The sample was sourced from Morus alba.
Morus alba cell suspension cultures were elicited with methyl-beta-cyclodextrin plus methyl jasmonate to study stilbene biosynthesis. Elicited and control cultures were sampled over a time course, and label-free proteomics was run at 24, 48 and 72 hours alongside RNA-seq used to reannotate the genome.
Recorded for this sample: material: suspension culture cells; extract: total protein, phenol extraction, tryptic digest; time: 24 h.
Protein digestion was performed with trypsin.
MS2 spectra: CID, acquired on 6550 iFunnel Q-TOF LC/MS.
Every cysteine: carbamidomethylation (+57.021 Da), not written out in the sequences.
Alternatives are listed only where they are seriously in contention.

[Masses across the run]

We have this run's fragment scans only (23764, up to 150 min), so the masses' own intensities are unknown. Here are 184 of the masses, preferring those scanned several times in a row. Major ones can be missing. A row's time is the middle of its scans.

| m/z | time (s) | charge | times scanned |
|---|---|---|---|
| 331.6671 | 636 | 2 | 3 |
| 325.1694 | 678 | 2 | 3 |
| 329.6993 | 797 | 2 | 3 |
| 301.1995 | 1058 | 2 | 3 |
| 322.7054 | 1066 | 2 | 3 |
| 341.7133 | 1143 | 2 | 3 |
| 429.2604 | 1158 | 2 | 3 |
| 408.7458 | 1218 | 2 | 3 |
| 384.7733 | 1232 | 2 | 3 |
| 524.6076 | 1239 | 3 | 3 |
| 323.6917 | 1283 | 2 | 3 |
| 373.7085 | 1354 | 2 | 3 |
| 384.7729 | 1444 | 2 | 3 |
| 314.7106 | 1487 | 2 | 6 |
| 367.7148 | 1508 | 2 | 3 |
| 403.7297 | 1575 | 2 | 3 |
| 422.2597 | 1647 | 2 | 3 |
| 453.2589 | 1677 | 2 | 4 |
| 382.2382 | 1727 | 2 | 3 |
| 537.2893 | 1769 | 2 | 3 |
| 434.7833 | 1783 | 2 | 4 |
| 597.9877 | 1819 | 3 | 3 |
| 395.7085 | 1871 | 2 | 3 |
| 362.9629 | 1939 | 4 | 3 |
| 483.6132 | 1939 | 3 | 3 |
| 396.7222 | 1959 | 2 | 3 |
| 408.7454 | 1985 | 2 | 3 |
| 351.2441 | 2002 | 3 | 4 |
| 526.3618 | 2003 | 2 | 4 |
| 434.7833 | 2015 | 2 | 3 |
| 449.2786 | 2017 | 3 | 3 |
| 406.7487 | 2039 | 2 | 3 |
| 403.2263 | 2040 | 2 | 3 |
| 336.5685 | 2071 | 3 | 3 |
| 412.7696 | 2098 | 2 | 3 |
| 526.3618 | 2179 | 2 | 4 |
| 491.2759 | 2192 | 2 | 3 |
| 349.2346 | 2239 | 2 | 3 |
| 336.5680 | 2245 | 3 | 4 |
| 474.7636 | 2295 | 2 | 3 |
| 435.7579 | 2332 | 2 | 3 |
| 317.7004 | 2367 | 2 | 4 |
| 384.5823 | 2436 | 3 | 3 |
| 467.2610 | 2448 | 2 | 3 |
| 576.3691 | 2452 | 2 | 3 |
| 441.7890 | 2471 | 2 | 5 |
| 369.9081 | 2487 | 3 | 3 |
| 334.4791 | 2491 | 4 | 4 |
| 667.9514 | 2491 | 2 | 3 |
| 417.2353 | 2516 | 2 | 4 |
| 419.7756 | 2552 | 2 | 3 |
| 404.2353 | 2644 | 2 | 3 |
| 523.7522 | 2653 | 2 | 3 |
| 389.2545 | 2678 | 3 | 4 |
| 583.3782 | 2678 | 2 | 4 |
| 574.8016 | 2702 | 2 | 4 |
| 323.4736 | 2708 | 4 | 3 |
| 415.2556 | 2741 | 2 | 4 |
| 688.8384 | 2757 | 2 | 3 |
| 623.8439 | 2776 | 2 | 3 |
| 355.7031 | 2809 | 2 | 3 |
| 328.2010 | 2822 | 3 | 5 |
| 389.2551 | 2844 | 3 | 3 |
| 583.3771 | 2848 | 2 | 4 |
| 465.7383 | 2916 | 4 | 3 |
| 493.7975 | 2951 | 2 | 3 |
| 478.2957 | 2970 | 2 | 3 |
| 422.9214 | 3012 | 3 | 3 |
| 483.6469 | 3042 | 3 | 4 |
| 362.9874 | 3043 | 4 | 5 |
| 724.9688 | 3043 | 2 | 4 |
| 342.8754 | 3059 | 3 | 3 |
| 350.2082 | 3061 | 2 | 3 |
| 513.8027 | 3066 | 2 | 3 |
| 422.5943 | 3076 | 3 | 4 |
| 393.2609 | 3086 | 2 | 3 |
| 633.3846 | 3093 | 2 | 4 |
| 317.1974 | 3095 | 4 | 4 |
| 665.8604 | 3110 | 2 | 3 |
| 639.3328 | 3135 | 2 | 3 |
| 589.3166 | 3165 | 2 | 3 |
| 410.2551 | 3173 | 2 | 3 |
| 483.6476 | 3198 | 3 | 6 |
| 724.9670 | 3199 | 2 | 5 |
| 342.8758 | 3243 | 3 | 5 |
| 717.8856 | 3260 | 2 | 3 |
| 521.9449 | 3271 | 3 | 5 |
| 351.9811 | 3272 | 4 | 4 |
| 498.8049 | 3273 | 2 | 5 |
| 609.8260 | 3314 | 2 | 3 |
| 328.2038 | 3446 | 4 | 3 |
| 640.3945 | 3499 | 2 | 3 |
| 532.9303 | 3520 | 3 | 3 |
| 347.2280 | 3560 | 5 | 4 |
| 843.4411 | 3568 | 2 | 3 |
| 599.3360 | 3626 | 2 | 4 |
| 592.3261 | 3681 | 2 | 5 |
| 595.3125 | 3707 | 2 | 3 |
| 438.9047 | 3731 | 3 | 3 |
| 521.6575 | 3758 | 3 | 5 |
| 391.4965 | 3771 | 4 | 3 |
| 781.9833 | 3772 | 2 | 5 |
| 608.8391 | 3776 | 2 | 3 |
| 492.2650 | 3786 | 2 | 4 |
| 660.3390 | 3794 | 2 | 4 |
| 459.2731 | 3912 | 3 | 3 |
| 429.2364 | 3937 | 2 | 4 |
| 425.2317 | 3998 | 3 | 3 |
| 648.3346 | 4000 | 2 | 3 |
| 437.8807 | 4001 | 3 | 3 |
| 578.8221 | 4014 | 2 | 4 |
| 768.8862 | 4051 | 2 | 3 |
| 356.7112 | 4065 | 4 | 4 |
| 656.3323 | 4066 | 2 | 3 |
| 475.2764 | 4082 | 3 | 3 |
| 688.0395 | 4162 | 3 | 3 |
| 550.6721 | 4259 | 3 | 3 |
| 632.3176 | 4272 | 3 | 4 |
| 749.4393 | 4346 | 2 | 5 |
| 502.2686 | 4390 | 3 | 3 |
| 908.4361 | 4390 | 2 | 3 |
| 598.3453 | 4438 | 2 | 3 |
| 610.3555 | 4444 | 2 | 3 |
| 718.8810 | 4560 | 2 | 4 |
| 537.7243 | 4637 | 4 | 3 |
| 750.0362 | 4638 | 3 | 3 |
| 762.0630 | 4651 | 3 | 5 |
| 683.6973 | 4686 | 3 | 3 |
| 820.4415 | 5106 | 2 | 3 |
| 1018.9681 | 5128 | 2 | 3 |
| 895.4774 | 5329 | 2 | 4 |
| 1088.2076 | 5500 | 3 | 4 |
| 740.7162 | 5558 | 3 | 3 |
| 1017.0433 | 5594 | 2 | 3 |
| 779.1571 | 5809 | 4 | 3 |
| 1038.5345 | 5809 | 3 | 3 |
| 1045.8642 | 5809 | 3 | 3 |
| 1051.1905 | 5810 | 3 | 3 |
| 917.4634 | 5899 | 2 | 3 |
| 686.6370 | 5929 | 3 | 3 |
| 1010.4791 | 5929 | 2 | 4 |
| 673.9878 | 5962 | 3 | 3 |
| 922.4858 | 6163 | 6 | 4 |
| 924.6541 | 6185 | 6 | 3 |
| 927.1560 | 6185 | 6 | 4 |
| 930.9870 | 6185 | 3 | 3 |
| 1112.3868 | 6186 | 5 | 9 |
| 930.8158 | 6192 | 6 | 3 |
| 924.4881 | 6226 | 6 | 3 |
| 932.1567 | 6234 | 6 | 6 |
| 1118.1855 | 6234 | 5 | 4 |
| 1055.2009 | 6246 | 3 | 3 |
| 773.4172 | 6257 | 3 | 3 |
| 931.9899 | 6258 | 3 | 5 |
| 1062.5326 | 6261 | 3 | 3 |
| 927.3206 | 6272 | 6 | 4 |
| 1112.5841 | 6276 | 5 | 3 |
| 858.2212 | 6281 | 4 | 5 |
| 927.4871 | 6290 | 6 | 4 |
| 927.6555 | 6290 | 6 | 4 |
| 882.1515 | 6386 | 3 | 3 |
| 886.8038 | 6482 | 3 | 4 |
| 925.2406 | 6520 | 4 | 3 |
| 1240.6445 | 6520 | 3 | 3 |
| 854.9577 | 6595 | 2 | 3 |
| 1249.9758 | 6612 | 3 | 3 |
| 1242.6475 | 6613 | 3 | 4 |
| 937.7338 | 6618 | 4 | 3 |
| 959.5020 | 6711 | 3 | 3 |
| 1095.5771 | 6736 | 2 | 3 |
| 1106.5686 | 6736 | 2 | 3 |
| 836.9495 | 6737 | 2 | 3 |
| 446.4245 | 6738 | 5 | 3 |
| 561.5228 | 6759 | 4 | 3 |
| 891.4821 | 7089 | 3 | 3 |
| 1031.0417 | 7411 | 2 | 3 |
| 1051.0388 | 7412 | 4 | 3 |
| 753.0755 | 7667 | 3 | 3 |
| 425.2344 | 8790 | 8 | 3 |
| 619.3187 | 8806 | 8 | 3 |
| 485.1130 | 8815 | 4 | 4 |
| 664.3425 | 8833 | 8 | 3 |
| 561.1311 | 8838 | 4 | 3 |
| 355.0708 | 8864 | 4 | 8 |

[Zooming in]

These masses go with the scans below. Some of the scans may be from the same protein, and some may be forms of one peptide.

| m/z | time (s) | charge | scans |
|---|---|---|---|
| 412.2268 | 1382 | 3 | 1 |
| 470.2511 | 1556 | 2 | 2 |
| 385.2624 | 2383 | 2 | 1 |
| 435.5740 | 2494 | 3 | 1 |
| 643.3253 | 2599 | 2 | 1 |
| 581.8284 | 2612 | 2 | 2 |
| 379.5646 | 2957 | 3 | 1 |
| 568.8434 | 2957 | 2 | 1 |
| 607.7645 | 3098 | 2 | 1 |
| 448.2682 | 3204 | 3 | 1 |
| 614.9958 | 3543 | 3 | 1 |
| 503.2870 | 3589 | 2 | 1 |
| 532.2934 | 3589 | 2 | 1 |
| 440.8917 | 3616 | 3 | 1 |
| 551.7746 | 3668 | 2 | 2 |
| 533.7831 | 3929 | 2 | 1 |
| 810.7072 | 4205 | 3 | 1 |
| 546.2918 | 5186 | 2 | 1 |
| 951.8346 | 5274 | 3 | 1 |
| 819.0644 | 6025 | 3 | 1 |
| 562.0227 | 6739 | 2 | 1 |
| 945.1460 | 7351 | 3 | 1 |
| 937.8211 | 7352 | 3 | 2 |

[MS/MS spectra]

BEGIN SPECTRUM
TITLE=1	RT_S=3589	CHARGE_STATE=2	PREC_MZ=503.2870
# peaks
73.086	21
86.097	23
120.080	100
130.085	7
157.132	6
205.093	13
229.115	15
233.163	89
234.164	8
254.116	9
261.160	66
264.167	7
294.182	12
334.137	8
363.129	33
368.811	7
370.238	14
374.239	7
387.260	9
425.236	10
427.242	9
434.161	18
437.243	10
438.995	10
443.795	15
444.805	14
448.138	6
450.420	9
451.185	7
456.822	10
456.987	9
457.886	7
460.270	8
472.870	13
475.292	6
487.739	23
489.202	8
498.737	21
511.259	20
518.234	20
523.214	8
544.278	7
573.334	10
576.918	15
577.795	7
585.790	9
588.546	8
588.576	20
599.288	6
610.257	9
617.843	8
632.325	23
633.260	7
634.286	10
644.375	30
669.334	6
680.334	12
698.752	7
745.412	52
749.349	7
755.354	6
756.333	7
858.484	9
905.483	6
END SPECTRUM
What each peak is:
y5: 632.325
y6: 745.412
y7: 858.484
b2: 261.160
b3: 374.239
y1-17: 130.085
a2: 233.163
imm L/I: 86.097
imm F: 120.080
Possible peptides:
#1 FLLENLEK: very likely, 85%
#2 another sequence or form: long shot, 15%

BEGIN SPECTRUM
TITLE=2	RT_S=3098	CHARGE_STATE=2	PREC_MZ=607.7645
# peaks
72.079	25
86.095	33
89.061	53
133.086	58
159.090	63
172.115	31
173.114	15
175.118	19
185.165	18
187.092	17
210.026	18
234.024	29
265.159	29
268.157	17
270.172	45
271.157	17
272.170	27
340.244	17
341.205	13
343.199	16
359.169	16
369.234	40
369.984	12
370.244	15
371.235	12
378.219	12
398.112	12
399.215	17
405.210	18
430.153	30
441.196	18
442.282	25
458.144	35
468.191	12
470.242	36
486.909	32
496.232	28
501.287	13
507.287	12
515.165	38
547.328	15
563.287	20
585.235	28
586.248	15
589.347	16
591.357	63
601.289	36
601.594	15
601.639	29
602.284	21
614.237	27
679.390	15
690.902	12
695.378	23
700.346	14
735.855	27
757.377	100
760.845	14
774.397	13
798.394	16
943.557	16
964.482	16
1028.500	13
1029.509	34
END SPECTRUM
What each peak is: none
Possible peptides: not identified

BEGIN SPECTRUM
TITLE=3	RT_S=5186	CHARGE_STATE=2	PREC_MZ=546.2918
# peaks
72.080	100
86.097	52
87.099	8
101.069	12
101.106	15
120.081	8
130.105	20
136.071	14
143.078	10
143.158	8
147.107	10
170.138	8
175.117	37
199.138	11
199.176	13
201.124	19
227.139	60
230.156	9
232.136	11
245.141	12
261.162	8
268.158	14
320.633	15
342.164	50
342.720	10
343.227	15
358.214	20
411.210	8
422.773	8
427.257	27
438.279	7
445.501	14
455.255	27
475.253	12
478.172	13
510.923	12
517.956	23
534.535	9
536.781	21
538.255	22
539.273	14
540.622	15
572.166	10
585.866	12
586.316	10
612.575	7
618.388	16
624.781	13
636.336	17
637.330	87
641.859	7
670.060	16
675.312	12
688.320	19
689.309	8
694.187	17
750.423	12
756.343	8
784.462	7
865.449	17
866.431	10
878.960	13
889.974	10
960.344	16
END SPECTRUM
What each peak is:
y1: 175.117
y4: 538.255
y5: 637.330
y6: 750.423
y7: 865.449
b2: 227.139
b3: 342.164
b4: 455.255
a4: 427.257
imm V: 72.080
imm L/I: 86.097
imm F: 120.081
imm L/I 13C: 87.099
Possible peptides:
#1 (fo)-VVDIVDTFR: very likely, 85%
#2 another sequence or form: long shot, 15%

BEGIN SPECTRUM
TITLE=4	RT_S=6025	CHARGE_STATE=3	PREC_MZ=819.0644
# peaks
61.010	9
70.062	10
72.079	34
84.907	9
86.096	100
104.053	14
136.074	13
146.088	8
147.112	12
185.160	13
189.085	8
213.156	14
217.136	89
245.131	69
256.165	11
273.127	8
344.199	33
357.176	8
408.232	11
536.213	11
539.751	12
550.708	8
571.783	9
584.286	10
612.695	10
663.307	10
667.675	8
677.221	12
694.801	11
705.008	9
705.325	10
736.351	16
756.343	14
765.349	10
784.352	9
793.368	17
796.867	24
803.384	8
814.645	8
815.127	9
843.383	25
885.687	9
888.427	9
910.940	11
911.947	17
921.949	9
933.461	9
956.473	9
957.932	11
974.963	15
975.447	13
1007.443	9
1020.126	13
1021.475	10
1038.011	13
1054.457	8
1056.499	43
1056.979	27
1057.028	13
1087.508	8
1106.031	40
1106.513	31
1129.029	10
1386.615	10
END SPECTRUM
What each peak is:
y1: 147.112
y6: 756.343
y7: 843.383
y8: 956.473
y14^2+: 796.867
y16^2+: 910.940
y17^2+: 974.963
y18^2+: 1056.499
y19^2+: 1106.031
b2: 245.131
b3: 344.199
b12: 1386.615
a2: 217.136
internal QDL: 357.176
imm P: 70.062
imm V: 72.079
imm L/I: 86.096
imm M: 104.053
imm Y: 136.074
Possible peptides:
#1 MLVYQDLLSGDELLSDSFPYK plus a sodium ion in place of a proton (+21.982 Da), site not determined: very likely, 90%

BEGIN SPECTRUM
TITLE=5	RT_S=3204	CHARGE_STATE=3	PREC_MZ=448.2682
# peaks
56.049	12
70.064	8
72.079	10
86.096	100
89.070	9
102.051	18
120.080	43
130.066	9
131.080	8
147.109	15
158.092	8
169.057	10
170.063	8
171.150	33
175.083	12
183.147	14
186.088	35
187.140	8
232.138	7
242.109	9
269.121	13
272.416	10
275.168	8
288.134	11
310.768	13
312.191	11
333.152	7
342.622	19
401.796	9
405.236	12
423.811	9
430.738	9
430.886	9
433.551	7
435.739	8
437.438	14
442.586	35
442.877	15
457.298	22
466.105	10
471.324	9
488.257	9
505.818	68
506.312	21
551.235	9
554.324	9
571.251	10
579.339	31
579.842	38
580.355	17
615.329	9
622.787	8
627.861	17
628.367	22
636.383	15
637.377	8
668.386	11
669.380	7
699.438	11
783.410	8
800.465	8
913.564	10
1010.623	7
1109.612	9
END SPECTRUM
What each peak is:
y4: 471.324
y6: 699.438
y8: 913.564
y8^2+: 457.298
y9: 1010.623
y9^2+: 505.818
y10^2+: 579.339
y11^2+: 636.383
b2: 186.088
b3: 333.152
y11-17^2+: 627.861
a2: 158.092
parent-17^3+: 442.586
internal PLT: 312.191
imm P: 70.064
imm V: 72.079
imm L/I: 86.096
imm F: 120.080
y10^2+ 13C: 579.842
y11-17^2+ 13C: 628.367
Possible peptides:
#1 ANFPLTLDKPVK: very likely, 90%

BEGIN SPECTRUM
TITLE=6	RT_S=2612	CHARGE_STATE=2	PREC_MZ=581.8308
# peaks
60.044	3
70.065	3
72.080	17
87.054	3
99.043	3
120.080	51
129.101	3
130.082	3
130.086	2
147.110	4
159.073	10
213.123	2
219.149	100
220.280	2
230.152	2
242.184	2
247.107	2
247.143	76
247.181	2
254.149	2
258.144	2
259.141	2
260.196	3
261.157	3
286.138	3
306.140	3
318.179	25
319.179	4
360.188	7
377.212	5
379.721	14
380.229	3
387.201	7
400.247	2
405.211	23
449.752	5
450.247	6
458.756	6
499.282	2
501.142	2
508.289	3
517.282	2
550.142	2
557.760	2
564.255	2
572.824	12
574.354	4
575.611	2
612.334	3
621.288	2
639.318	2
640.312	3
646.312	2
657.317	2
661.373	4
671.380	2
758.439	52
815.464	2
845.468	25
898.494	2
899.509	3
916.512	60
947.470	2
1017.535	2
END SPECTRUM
What each peak is: none
Possible peptides: unassigned

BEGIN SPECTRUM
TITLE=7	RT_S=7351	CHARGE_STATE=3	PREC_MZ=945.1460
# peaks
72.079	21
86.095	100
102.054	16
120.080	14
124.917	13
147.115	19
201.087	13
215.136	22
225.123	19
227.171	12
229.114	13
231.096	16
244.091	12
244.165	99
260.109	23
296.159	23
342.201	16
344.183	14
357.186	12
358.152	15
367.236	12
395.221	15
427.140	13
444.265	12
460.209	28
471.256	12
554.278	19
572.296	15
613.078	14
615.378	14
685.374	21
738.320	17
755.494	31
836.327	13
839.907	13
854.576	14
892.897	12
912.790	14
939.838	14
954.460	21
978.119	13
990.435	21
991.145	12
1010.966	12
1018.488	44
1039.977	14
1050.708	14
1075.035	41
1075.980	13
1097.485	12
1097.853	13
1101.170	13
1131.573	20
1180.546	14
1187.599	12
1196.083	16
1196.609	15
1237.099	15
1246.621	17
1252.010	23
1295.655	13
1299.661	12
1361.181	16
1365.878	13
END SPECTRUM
What each peak is:
y1: 147.115
y2: 244.165
y7: 755.494
y8: 854.576
y15^2+: 839.907
y18^2+: 1018.488
y19^2+: 1075.035
y20^2+: 1131.573
y21^2+: 1196.083
y22^2+: 1246.621
b2: 229.114
b3: 342.201
b5: 572.296
b6: 685.374
y21-17^2+: 1187.599
b5-18: 554.278
internal AE: 201.087
internal TE: 231.096
internal EN: 244.091
internal ITE: 344.183
imm V: 72.079
imm L/I: 86.095
imm E: 102.054
Possible peptides:
#1 LDITELLEDLDAEEDENVVVTLVPK plus a sodium ion in place of a proton (+21.982 Da), site not determined: toss-up, 40%
#2 another sequence or form: toss-up, 60%

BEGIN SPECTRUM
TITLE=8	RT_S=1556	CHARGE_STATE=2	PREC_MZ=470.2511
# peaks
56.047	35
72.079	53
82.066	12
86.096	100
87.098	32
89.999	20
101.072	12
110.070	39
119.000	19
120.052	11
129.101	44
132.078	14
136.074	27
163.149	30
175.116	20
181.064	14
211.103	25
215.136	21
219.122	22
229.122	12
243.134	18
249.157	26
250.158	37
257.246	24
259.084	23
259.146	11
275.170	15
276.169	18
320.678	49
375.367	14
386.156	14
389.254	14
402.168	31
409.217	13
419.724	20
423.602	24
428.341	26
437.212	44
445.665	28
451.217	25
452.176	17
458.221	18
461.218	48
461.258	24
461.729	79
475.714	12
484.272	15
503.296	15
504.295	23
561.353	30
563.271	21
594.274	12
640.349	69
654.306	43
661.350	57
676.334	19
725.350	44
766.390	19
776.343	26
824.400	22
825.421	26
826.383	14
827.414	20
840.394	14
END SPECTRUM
What each peak is:
y1: 175.116
y2: 276.169
y3: 389.254
y5: 503.296
y6: 640.349
y6^2+: 320.678
b2: 229.122
b4: 437.212
a4: 409.217
parent-18^2+: 461.258
imm L/I: 86.096
imm H: 110.070
Possible peptides:
#1 (fo)-SLAHGGLTR: likely, 75%
#2 S(fo)LAHGGLTR: long shot, 15%
The fragments leave the site open.

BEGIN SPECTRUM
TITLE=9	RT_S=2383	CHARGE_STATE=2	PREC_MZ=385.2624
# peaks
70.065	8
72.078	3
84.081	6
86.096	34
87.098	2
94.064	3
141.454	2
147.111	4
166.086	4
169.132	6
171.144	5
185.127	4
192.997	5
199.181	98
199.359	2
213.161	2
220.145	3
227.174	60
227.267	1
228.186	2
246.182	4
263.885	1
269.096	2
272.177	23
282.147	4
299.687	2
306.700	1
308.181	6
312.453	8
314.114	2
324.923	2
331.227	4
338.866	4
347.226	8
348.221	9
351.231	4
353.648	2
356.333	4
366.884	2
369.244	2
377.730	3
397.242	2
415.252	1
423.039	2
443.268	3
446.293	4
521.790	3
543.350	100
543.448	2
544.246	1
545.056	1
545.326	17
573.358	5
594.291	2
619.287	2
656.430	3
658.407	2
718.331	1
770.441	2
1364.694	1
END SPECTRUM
What each peak is:
y1: 147.111
y2: 246.182
y3: 347.226
y4: 446.293
y5: 543.350
y5^2+: 272.177
y6: 656.430
b2: 227.174
a2: 199.181
internal PVTV: 397.242
imm P: 70.065
imm V: 72.078
imm K-17: 84.081
imm L/I: 86.096
Possible peptides:
#1 LIPVTVK: near certain, 99%

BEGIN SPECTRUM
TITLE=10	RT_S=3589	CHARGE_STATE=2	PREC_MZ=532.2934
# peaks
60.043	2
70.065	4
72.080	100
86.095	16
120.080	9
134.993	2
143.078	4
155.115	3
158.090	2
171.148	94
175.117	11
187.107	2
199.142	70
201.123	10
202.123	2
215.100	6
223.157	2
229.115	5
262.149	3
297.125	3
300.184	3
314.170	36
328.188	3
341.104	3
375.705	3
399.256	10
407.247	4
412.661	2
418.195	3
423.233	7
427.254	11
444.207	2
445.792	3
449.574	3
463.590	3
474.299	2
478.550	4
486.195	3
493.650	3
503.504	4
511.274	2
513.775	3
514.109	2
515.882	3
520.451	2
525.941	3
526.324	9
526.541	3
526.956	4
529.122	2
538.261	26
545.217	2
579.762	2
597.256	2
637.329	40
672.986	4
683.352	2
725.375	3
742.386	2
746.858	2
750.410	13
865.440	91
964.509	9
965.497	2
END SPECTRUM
Against scan 3, this peptide measures about 28.00 Da lighter. Shared peaks include scan 3's y1, y4, y5, y6 and y7. Moved by the same mass: scan 3's b2 to 199.142, b3 to 314.170, b4 to 427.254.
What each peak is:
y1: 175.117
y3: 423.233
y4: 538.261
y5: 637.329
y6: 750.410
y6^2+: 375.705
y7: 865.440
y8: 964.509
b2: 199.142
b3: 314.170
b4: 427.254
b5: 526.324
b7: 742.386
y1-17: 158.090
a2: 171.148
a4: 399.256
internal VD-28: 187.107
internal DI-28: 201.123
internal VD: 215.100
internal DI: 229.115
imm V: 72.080
imm L/I: 86.095
imm F: 120.080
Possible peptides:
#1 VVDIVDTFR: near certain, 99%

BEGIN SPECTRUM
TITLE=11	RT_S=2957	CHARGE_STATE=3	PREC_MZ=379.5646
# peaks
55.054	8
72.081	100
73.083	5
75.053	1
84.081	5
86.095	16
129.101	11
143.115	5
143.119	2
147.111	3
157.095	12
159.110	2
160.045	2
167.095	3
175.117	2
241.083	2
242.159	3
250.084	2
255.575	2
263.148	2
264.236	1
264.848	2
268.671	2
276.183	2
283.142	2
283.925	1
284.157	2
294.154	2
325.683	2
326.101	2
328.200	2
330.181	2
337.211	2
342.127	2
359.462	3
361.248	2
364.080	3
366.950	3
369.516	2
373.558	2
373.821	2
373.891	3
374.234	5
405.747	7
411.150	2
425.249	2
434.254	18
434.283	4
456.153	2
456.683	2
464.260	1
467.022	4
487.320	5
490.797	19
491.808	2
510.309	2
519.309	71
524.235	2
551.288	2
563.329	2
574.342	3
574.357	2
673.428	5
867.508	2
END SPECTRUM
What each peak is:
y1: 147.111
y3^2+: 159.110
y4: 374.234
y5: 487.320
y6: 574.357
y7: 673.428
y7^2+: 337.211
y8^2+: 405.747
y9: 867.508
y9^2+: 434.254
y10^2+: 490.797
y11^2+: 519.309
b2: 157.095
b5: 464.260
b6: 563.329
b7^2+: 325.683
y9-18^2+: 425.249
y11-18^2+: 510.309
a2: 129.101
parent-18^3+: 373.558
parent-17^3+: 373.891
internal GHV: 294.154
imm V: 72.081
imm K-17: 84.081
imm L/I: 86.095
imm V 13C: 73.083
Possible peptides:
#1 VGIGHVSIGGLK: near certain, 99%

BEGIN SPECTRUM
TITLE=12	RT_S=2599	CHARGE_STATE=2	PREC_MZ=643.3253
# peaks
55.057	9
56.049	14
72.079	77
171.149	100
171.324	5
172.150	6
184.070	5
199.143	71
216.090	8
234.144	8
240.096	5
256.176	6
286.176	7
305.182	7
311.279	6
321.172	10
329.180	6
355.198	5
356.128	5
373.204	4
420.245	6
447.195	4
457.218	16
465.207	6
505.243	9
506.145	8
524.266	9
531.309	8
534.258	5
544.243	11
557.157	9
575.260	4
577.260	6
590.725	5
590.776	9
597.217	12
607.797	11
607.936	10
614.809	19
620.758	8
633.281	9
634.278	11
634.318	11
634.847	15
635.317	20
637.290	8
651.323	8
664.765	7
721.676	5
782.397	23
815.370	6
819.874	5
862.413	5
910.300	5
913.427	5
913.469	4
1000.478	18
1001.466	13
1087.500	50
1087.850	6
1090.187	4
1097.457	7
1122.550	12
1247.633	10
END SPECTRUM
What each peak is:
y8: 913.427
y8^2+: 457.218
y9: 1000.478
y10: 1087.500
y10^2+: 544.243
b2: 199.143
b3: 286.176
b4: 373.204
b4-18: 355.198
a2: 171.149
parent-18^2+: 634.318
internal NTI: 329.180
imm V: 72.079
Possible peptides:
#1 VVSSM(ox)FNTISGK: likely, 80%
#2 another sequence or form: long shot, 20%

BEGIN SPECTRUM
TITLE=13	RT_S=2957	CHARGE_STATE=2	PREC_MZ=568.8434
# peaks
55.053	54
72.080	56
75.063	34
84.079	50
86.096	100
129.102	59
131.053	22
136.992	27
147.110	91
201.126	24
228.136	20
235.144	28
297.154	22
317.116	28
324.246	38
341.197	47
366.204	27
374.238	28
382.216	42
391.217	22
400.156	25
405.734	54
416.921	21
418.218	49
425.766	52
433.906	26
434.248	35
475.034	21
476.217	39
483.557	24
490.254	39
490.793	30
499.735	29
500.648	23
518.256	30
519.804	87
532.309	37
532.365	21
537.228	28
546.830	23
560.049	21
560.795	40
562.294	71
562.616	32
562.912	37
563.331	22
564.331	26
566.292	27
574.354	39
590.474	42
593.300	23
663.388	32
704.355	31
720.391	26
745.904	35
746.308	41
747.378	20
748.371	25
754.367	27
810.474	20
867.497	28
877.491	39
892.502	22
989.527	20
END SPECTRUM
The same neutral mass as scan 11, in a different charge state and at about the same time. The peaks in common include that scan's b6, y1, y4, y6, y9, y9^2+ and y10^2+.
What each peak is:
y1: 147.110
y4: 374.238
y6: 574.354
y8: 810.474
y8^2+: 405.734
y9: 867.497
y9^2+: 434.248
y10^2+: 490.793
b6: 563.331
b10: 877.491
a2: 129.102
imm V: 72.080
imm K-17: 84.079
imm L/I: 86.096
Possible peptides:
#1 VGIGHVSIGGLK: near certain, 99%

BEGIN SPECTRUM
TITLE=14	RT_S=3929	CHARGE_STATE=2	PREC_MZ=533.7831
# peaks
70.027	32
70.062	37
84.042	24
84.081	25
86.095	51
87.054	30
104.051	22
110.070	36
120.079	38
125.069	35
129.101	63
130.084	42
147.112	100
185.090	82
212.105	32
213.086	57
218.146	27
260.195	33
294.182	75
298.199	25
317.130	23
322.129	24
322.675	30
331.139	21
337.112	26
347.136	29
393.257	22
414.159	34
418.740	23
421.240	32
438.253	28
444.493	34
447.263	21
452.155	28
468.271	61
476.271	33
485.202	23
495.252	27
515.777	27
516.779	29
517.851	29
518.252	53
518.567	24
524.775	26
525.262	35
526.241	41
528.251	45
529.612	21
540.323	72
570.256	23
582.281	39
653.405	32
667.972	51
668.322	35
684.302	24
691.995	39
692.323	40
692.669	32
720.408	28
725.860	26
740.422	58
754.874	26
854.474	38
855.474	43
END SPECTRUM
What each peak is:
y1: 147.112
y2: 294.182
y3: 393.257
y4: 540.323
y5: 653.405
y6: 740.422
y7: 854.474
y8^2+: 476.271
b2: 213.086
b4: 414.159
y1-18: 129.101
y1-17: 130.084
y7-18^2+: 418.740
a2: 185.090
parent-18^2+: 524.775
parent-17^2+: 525.262
internal SIFV: 447.263
imm P: 70.062
imm K-17: 84.081
imm L/I: 86.095
imm N: 87.054
imm F: 120.079
Possible peptides:
#1 DPNSIFVFK: near certain, 99%

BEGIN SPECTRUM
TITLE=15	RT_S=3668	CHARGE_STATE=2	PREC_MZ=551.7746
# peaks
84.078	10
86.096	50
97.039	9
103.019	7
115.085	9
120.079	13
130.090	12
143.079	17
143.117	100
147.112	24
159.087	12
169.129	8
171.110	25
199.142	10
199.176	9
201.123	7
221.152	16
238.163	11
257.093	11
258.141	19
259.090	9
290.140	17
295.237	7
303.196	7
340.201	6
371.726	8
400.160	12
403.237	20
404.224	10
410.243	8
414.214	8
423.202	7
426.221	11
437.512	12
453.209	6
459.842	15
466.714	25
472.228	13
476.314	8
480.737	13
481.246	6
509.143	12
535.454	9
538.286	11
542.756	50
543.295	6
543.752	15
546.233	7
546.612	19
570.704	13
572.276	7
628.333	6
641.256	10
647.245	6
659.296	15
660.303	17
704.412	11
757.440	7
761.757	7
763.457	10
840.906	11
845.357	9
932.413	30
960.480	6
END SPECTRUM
What each peak is:
y2: 290.140
y3: 403.237
y7: 960.480
y7^2+: 480.737
b2: 143.079
y5-17: 628.333
y7-17^2+: 472.228
a2: 115.085
imm L/I: 86.096
Possible peptides:
#1 AAWEELIDR: likely, 80%
#2 another sequence or form: long shot, 20%

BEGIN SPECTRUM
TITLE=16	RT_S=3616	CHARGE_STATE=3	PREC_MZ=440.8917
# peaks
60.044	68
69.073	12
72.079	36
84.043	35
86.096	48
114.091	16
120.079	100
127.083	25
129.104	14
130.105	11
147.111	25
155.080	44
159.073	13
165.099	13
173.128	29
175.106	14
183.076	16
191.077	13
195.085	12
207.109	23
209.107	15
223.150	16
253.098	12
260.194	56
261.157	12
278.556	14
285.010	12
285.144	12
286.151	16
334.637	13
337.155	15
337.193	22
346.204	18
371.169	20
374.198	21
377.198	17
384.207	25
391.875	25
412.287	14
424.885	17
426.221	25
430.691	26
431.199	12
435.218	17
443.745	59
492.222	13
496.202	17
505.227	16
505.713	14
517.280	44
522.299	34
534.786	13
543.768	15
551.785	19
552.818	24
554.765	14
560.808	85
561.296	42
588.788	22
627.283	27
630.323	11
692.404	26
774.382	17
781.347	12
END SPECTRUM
What each peak is:
y1: 147.111
y2: 260.194
y4: 522.299
y6: 692.404
y8^2+: 443.745
y9^2+: 517.280
y10^3+: 374.198
y1-18: 129.104
y10-18^2+: 551.785
b2-18: 183.076
b7-18^2+: 334.637
parent-17^3+: 435.218
imm S: 60.044
imm L/I: 86.096
imm F: 120.079
Possible peptides:
#1 EASFGHGIFDIK: near certain, 99%

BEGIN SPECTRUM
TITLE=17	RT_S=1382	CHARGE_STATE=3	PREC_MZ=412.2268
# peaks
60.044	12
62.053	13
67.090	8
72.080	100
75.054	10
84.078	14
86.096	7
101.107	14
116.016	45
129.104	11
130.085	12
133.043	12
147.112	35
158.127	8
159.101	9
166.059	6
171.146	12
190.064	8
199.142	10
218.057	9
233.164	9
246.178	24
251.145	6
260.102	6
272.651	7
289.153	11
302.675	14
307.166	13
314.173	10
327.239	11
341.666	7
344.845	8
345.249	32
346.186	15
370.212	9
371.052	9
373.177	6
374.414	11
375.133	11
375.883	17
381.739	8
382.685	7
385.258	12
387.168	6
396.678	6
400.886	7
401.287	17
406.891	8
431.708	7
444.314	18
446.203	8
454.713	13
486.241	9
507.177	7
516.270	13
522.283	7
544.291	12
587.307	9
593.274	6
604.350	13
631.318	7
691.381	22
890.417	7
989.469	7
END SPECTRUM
What each peak is:
y1: 147.112
y2: 246.178
y3: 345.249
y4: 444.314
y5: 604.350
y5^2+: 302.675
y6: 691.381
y8^2+: 454.713
b3: 327.239
b5: 544.291
b5^2+: 272.651
b6: 631.318
b8: 890.417
y1-17: 130.085
y8-17^2+: 446.203
b6-18^2+: 307.166
b7-18^2+: 387.168
b9-18^2+: 486.241
a1: 101.107
internal GC-28: 190.064
internal VV: 199.142
internal GC: 218.057
imm S: 60.044
imm V: 72.080
imm C(cam): 133.043
Possible peptides:
#1 KVVGCSCVVVK: near certain, 99%

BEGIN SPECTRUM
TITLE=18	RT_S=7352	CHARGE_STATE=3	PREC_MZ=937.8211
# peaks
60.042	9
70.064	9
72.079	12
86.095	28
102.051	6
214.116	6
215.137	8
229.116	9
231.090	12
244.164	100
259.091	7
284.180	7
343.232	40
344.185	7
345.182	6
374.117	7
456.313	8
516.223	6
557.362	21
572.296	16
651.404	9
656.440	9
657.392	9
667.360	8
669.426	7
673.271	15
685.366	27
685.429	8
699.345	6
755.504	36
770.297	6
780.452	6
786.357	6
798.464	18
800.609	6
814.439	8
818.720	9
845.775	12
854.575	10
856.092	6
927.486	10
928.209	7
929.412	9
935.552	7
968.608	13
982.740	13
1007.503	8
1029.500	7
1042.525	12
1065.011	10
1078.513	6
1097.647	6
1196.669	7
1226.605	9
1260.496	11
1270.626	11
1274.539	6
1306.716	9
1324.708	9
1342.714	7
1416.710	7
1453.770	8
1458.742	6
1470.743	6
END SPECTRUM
What each peak is:
y2: 244.164
y3: 343.232
y4: 456.313
y5: 557.362
y6: 656.440
y7: 755.504
y8: 854.575
y9: 968.608
y10: 1097.647
y18^2+: 1007.503
b2: 229.116
b5: 572.296
b6: 685.366
b7: 798.464
b8: 927.486
b9: 1042.525
b11: 1270.626
b13: 1470.743
y12-17: 1324.708
y13-17: 1453.770
y22-18^2+: 1226.605
b6-18: 667.360
b7-18: 780.452
internal NV: 214.116
internal IT: 215.137
internal EE: 259.091
internal EED: 374.117
imm P: 70.064
imm V: 72.079
imm L/I: 86.095
Possible peptides:
#1 LDITELLEDLDAEEDENVVVTLVPK: near certain, 99%

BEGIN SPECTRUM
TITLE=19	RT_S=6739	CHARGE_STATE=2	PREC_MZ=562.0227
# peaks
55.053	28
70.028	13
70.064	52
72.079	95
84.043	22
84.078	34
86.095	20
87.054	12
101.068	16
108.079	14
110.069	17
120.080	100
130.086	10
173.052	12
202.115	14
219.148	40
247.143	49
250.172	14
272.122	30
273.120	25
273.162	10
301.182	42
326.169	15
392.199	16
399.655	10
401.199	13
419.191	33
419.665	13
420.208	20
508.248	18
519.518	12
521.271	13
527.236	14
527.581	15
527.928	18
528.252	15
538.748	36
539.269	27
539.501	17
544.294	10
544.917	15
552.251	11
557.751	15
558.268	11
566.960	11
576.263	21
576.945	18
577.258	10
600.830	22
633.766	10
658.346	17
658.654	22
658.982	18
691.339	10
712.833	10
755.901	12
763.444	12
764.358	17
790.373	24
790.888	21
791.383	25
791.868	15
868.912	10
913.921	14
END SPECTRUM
What each peak is: none
Possible peptides: no peptide assigned

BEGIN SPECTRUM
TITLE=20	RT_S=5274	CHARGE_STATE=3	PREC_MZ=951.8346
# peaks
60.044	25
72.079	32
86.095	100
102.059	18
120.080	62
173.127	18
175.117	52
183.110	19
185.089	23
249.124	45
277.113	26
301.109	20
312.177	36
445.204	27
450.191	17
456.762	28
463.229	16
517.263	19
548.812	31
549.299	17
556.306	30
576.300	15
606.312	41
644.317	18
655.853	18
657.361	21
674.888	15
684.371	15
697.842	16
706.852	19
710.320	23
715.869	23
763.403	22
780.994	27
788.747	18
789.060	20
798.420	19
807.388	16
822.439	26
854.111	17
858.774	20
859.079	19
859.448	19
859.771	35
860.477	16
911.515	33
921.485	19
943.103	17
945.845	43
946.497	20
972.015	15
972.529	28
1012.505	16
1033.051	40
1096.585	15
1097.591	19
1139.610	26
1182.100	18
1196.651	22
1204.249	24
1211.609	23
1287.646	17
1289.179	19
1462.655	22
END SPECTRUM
What each peak is:
y1: 175.117
y2: 312.177
y4: 556.306
y6: 798.420
y7: 911.515
y9: 1096.585
y10: 1211.609
y10^2+: 606.312
y11^2+: 655.853
y21^2+: 1139.610
y24^2+: 1289.179
b5: 576.300
b8: 946.497
b14^2+: 715.869
b19^2+: 972.015
b4-18: 445.204
b6-18: 657.361
b14-18^2+: 706.852
b15-18^2+: 763.403
a2: 249.124
parent-18^3+: 945.845
imm S: 60.044
imm V: 72.079
imm L/I: 86.095
imm F: 120.080
y9 13C: 1097.591
Possible peptides:
#1 EFSVLVDRPVGGSSIVDGQIELMLHR: very likely, 90%

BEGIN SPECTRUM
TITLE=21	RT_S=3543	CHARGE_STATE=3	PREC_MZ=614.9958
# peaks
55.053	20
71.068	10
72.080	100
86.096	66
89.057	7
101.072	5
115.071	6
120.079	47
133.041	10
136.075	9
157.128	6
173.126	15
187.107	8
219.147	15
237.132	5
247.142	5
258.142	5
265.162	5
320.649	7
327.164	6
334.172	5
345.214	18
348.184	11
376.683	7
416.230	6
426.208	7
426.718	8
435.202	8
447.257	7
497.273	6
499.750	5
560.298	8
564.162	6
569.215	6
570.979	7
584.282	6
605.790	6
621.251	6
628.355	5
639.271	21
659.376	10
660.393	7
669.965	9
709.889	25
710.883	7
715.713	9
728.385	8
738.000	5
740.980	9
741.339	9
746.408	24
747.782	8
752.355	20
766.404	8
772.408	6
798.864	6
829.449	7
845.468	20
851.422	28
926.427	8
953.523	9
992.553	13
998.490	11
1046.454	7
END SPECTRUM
What each peak is:
y3: 345.214
y5: 560.298
y6: 659.376
y7: 746.408
y8: 845.468
y9: 992.553
b2: 237.132
b6: 639.271
b7: 752.355
b7^2+: 376.683
b8: 851.422
b8^2+: 426.208
b9: 998.490
b9^2+: 499.750
y7-18: 728.385
b4-18: 435.202
b6-18: 621.251
internal VS: 187.107
internal VF-28: 219.147
internal VF: 247.142
internal FVS: 334.172
imm V: 72.080
imm L/I: 86.096
imm F: 120.079
Possible peptides:
#1 HVSEADIVFVSVNTPTK: near certain, 99%

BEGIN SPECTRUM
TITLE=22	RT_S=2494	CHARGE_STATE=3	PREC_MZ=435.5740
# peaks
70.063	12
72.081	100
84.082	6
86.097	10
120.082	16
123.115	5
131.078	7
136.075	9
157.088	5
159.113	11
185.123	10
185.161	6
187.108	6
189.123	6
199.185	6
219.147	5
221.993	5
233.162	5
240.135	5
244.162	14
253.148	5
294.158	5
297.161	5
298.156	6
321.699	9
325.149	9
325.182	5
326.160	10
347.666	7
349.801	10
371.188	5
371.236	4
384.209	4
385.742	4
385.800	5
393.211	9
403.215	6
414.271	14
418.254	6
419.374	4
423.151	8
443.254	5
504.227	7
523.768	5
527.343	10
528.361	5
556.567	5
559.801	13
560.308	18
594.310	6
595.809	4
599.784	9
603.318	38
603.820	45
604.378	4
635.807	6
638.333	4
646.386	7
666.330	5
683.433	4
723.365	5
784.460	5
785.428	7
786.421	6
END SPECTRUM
What each peak is:
y2: 244.162
y7: 785.428
y10^2+: 559.801
y11^2+: 603.318
b2: 187.108
y7-18^2+: 384.209
y11-18^2+: 594.310
b3-18: 240.135
a2: 159.113
imm P: 70.063
imm V: 72.081
imm F: 120.082
imm Y: 136.075
y10^2+ 13C: 560.308
y11^2+ 13C: 603.820
Possible peptides:
#1 VSAYVTHGVFPK: very likely, 85%
#2 another sequence or form: long shot, 15%

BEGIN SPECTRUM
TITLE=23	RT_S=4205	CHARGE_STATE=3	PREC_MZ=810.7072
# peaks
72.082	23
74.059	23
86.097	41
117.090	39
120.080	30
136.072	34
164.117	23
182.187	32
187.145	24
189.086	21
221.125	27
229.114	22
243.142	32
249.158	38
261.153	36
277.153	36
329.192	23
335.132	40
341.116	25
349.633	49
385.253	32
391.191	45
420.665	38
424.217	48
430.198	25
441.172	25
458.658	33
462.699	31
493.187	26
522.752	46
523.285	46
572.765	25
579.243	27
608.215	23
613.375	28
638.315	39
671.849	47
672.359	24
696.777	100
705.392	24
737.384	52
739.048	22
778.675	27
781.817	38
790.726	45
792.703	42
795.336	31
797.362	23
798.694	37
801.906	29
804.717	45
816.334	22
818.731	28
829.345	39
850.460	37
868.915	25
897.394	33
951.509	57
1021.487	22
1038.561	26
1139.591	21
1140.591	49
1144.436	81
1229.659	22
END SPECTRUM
What each peak is:
y1^2+: 74.059
y2: 261.153
y3: 424.217
y4: 523.285
y5: 638.315
y6: 737.384
y7: 850.460
y8: 951.509
y9: 1038.561
y10: 1139.591
b10: 1144.436
b12^2+: 696.777
b14-18^2+: 781.817
internal SSHE: 441.172
imm V: 72.082
imm L/I: 86.097
imm F: 120.080
Possible peptides:
#1 SMSSHEPCVEFTSTLVDVYNK: near certain, 99%

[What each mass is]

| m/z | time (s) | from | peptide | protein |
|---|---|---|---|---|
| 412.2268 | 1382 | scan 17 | KVVGCSCVVVK | 40S ribosomal protein S12 (W9RC98) |
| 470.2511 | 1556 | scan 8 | (fo)-SLAHGGLTR (site uncertain) | 40S ribosomal protein S12 (W9RC98) |
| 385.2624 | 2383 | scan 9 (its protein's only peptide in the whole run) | LIPVTVK | Replication factor A protein 2 (W9RJ75) (rests on one peptide) |
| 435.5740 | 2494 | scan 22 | VSAYVTHGVFPK | ribose-phosphate diphosphokinase (W9R9E0) |
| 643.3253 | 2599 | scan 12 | VVSSM(ox)FNTISGK (uncertain) | a variant or close relative of UDP-glucose 6-dehydrogenase (W9R4P1), if the peptide is right |
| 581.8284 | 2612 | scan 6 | unknown | - |
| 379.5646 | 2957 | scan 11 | VGIGHVSIGGLK | Polyphenol oxidase (W9RDC2) |
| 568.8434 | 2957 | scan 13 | VGIGHVSIGGLK | Polyphenol oxidase (W9RDC2) |
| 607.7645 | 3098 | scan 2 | unknown | - |
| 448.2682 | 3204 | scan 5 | ANFPLTLDKPVK | Polyphenol oxidase (W9RDC2) |
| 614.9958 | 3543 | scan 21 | HVSEADIVFVSVNTPTK | UDP-glucose 6-dehydrogenase (W9R4P1) |
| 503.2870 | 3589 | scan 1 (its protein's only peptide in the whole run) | FLLENLEK | Mitochondrial inner membrane protease ATP23 (W9R362) (rests on one peptide) |
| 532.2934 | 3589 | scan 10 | VVDIVDTFR | Translationally-controlled tumor protein homolog (W9RVE9) |
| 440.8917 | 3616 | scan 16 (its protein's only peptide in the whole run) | EASFGHGIFDIK | Purple acid phosphatase (W9SFG9) (rests on one peptide) |
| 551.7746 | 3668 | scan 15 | AAWEELIDR (uncertain) | dihydropyrimidine dehydrogenase (NADP(+)) (W9RAZ6), if the peptide is right |
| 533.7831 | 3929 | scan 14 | DPNSIFVFK | 40S ribosomal protein S24 (W9QSW1) |
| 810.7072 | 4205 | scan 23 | SMSSHEPCVEFTSTLVDVYNK | protein-disulfide reductase (W9S1Q2) |
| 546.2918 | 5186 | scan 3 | (fo)-VVDIVDTFR | Translationally-controlled tumor protein homolog (W9RVE9) |
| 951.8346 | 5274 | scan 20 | EFSVLVDRPVGGSSIVDGQIELMLHR | Lysosomal alpha-mannosidase (W9R0K3) |
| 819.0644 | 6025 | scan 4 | MLVYQDLLSGDELLSDSFPYK with a sodium ion in place of a proton (+21.982 Da) (unlocalised) | Translationally-controlled tumor protein homolog (W9RVE9) |
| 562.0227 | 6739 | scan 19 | unknown | - |
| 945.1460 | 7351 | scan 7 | LDITELLEDLDAEEDENVVVTLVPK, carrying a sodium ion in place of a proton (+21.982 Da) at an undetermined site (only a guess) | Polyphenol oxidase (W9RDC2), if the peptide is right |
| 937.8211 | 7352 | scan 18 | LDITELLEDLDAEEDENVVVTLVPK | Polyphenol oxidase (W9RDC2) |

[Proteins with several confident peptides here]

- Scans 3, 4 and 10: 2 peptides of Translationally-controlled tumor protein homolog (L484_023512, W9RVE9, Morus notabilis). These scans cover residues 1-21 and 67-75 of its 168 residues.
- Scans 5, 11, 13 and 18: 3 peptides of Polyphenol oxidase (L484_012131, W9RDC2, Morus notabilis). These scans cover residues 470-481 and 560-596 of its 601 residues. Scan 7 may belong here too.
- Scans 8 and 17: 2 peptides of 40S ribosomal protein S12 (L484_003301, W9RC98, Morus notabilis). These scans cover residues 14-22 and 91-101 of its 120 residues.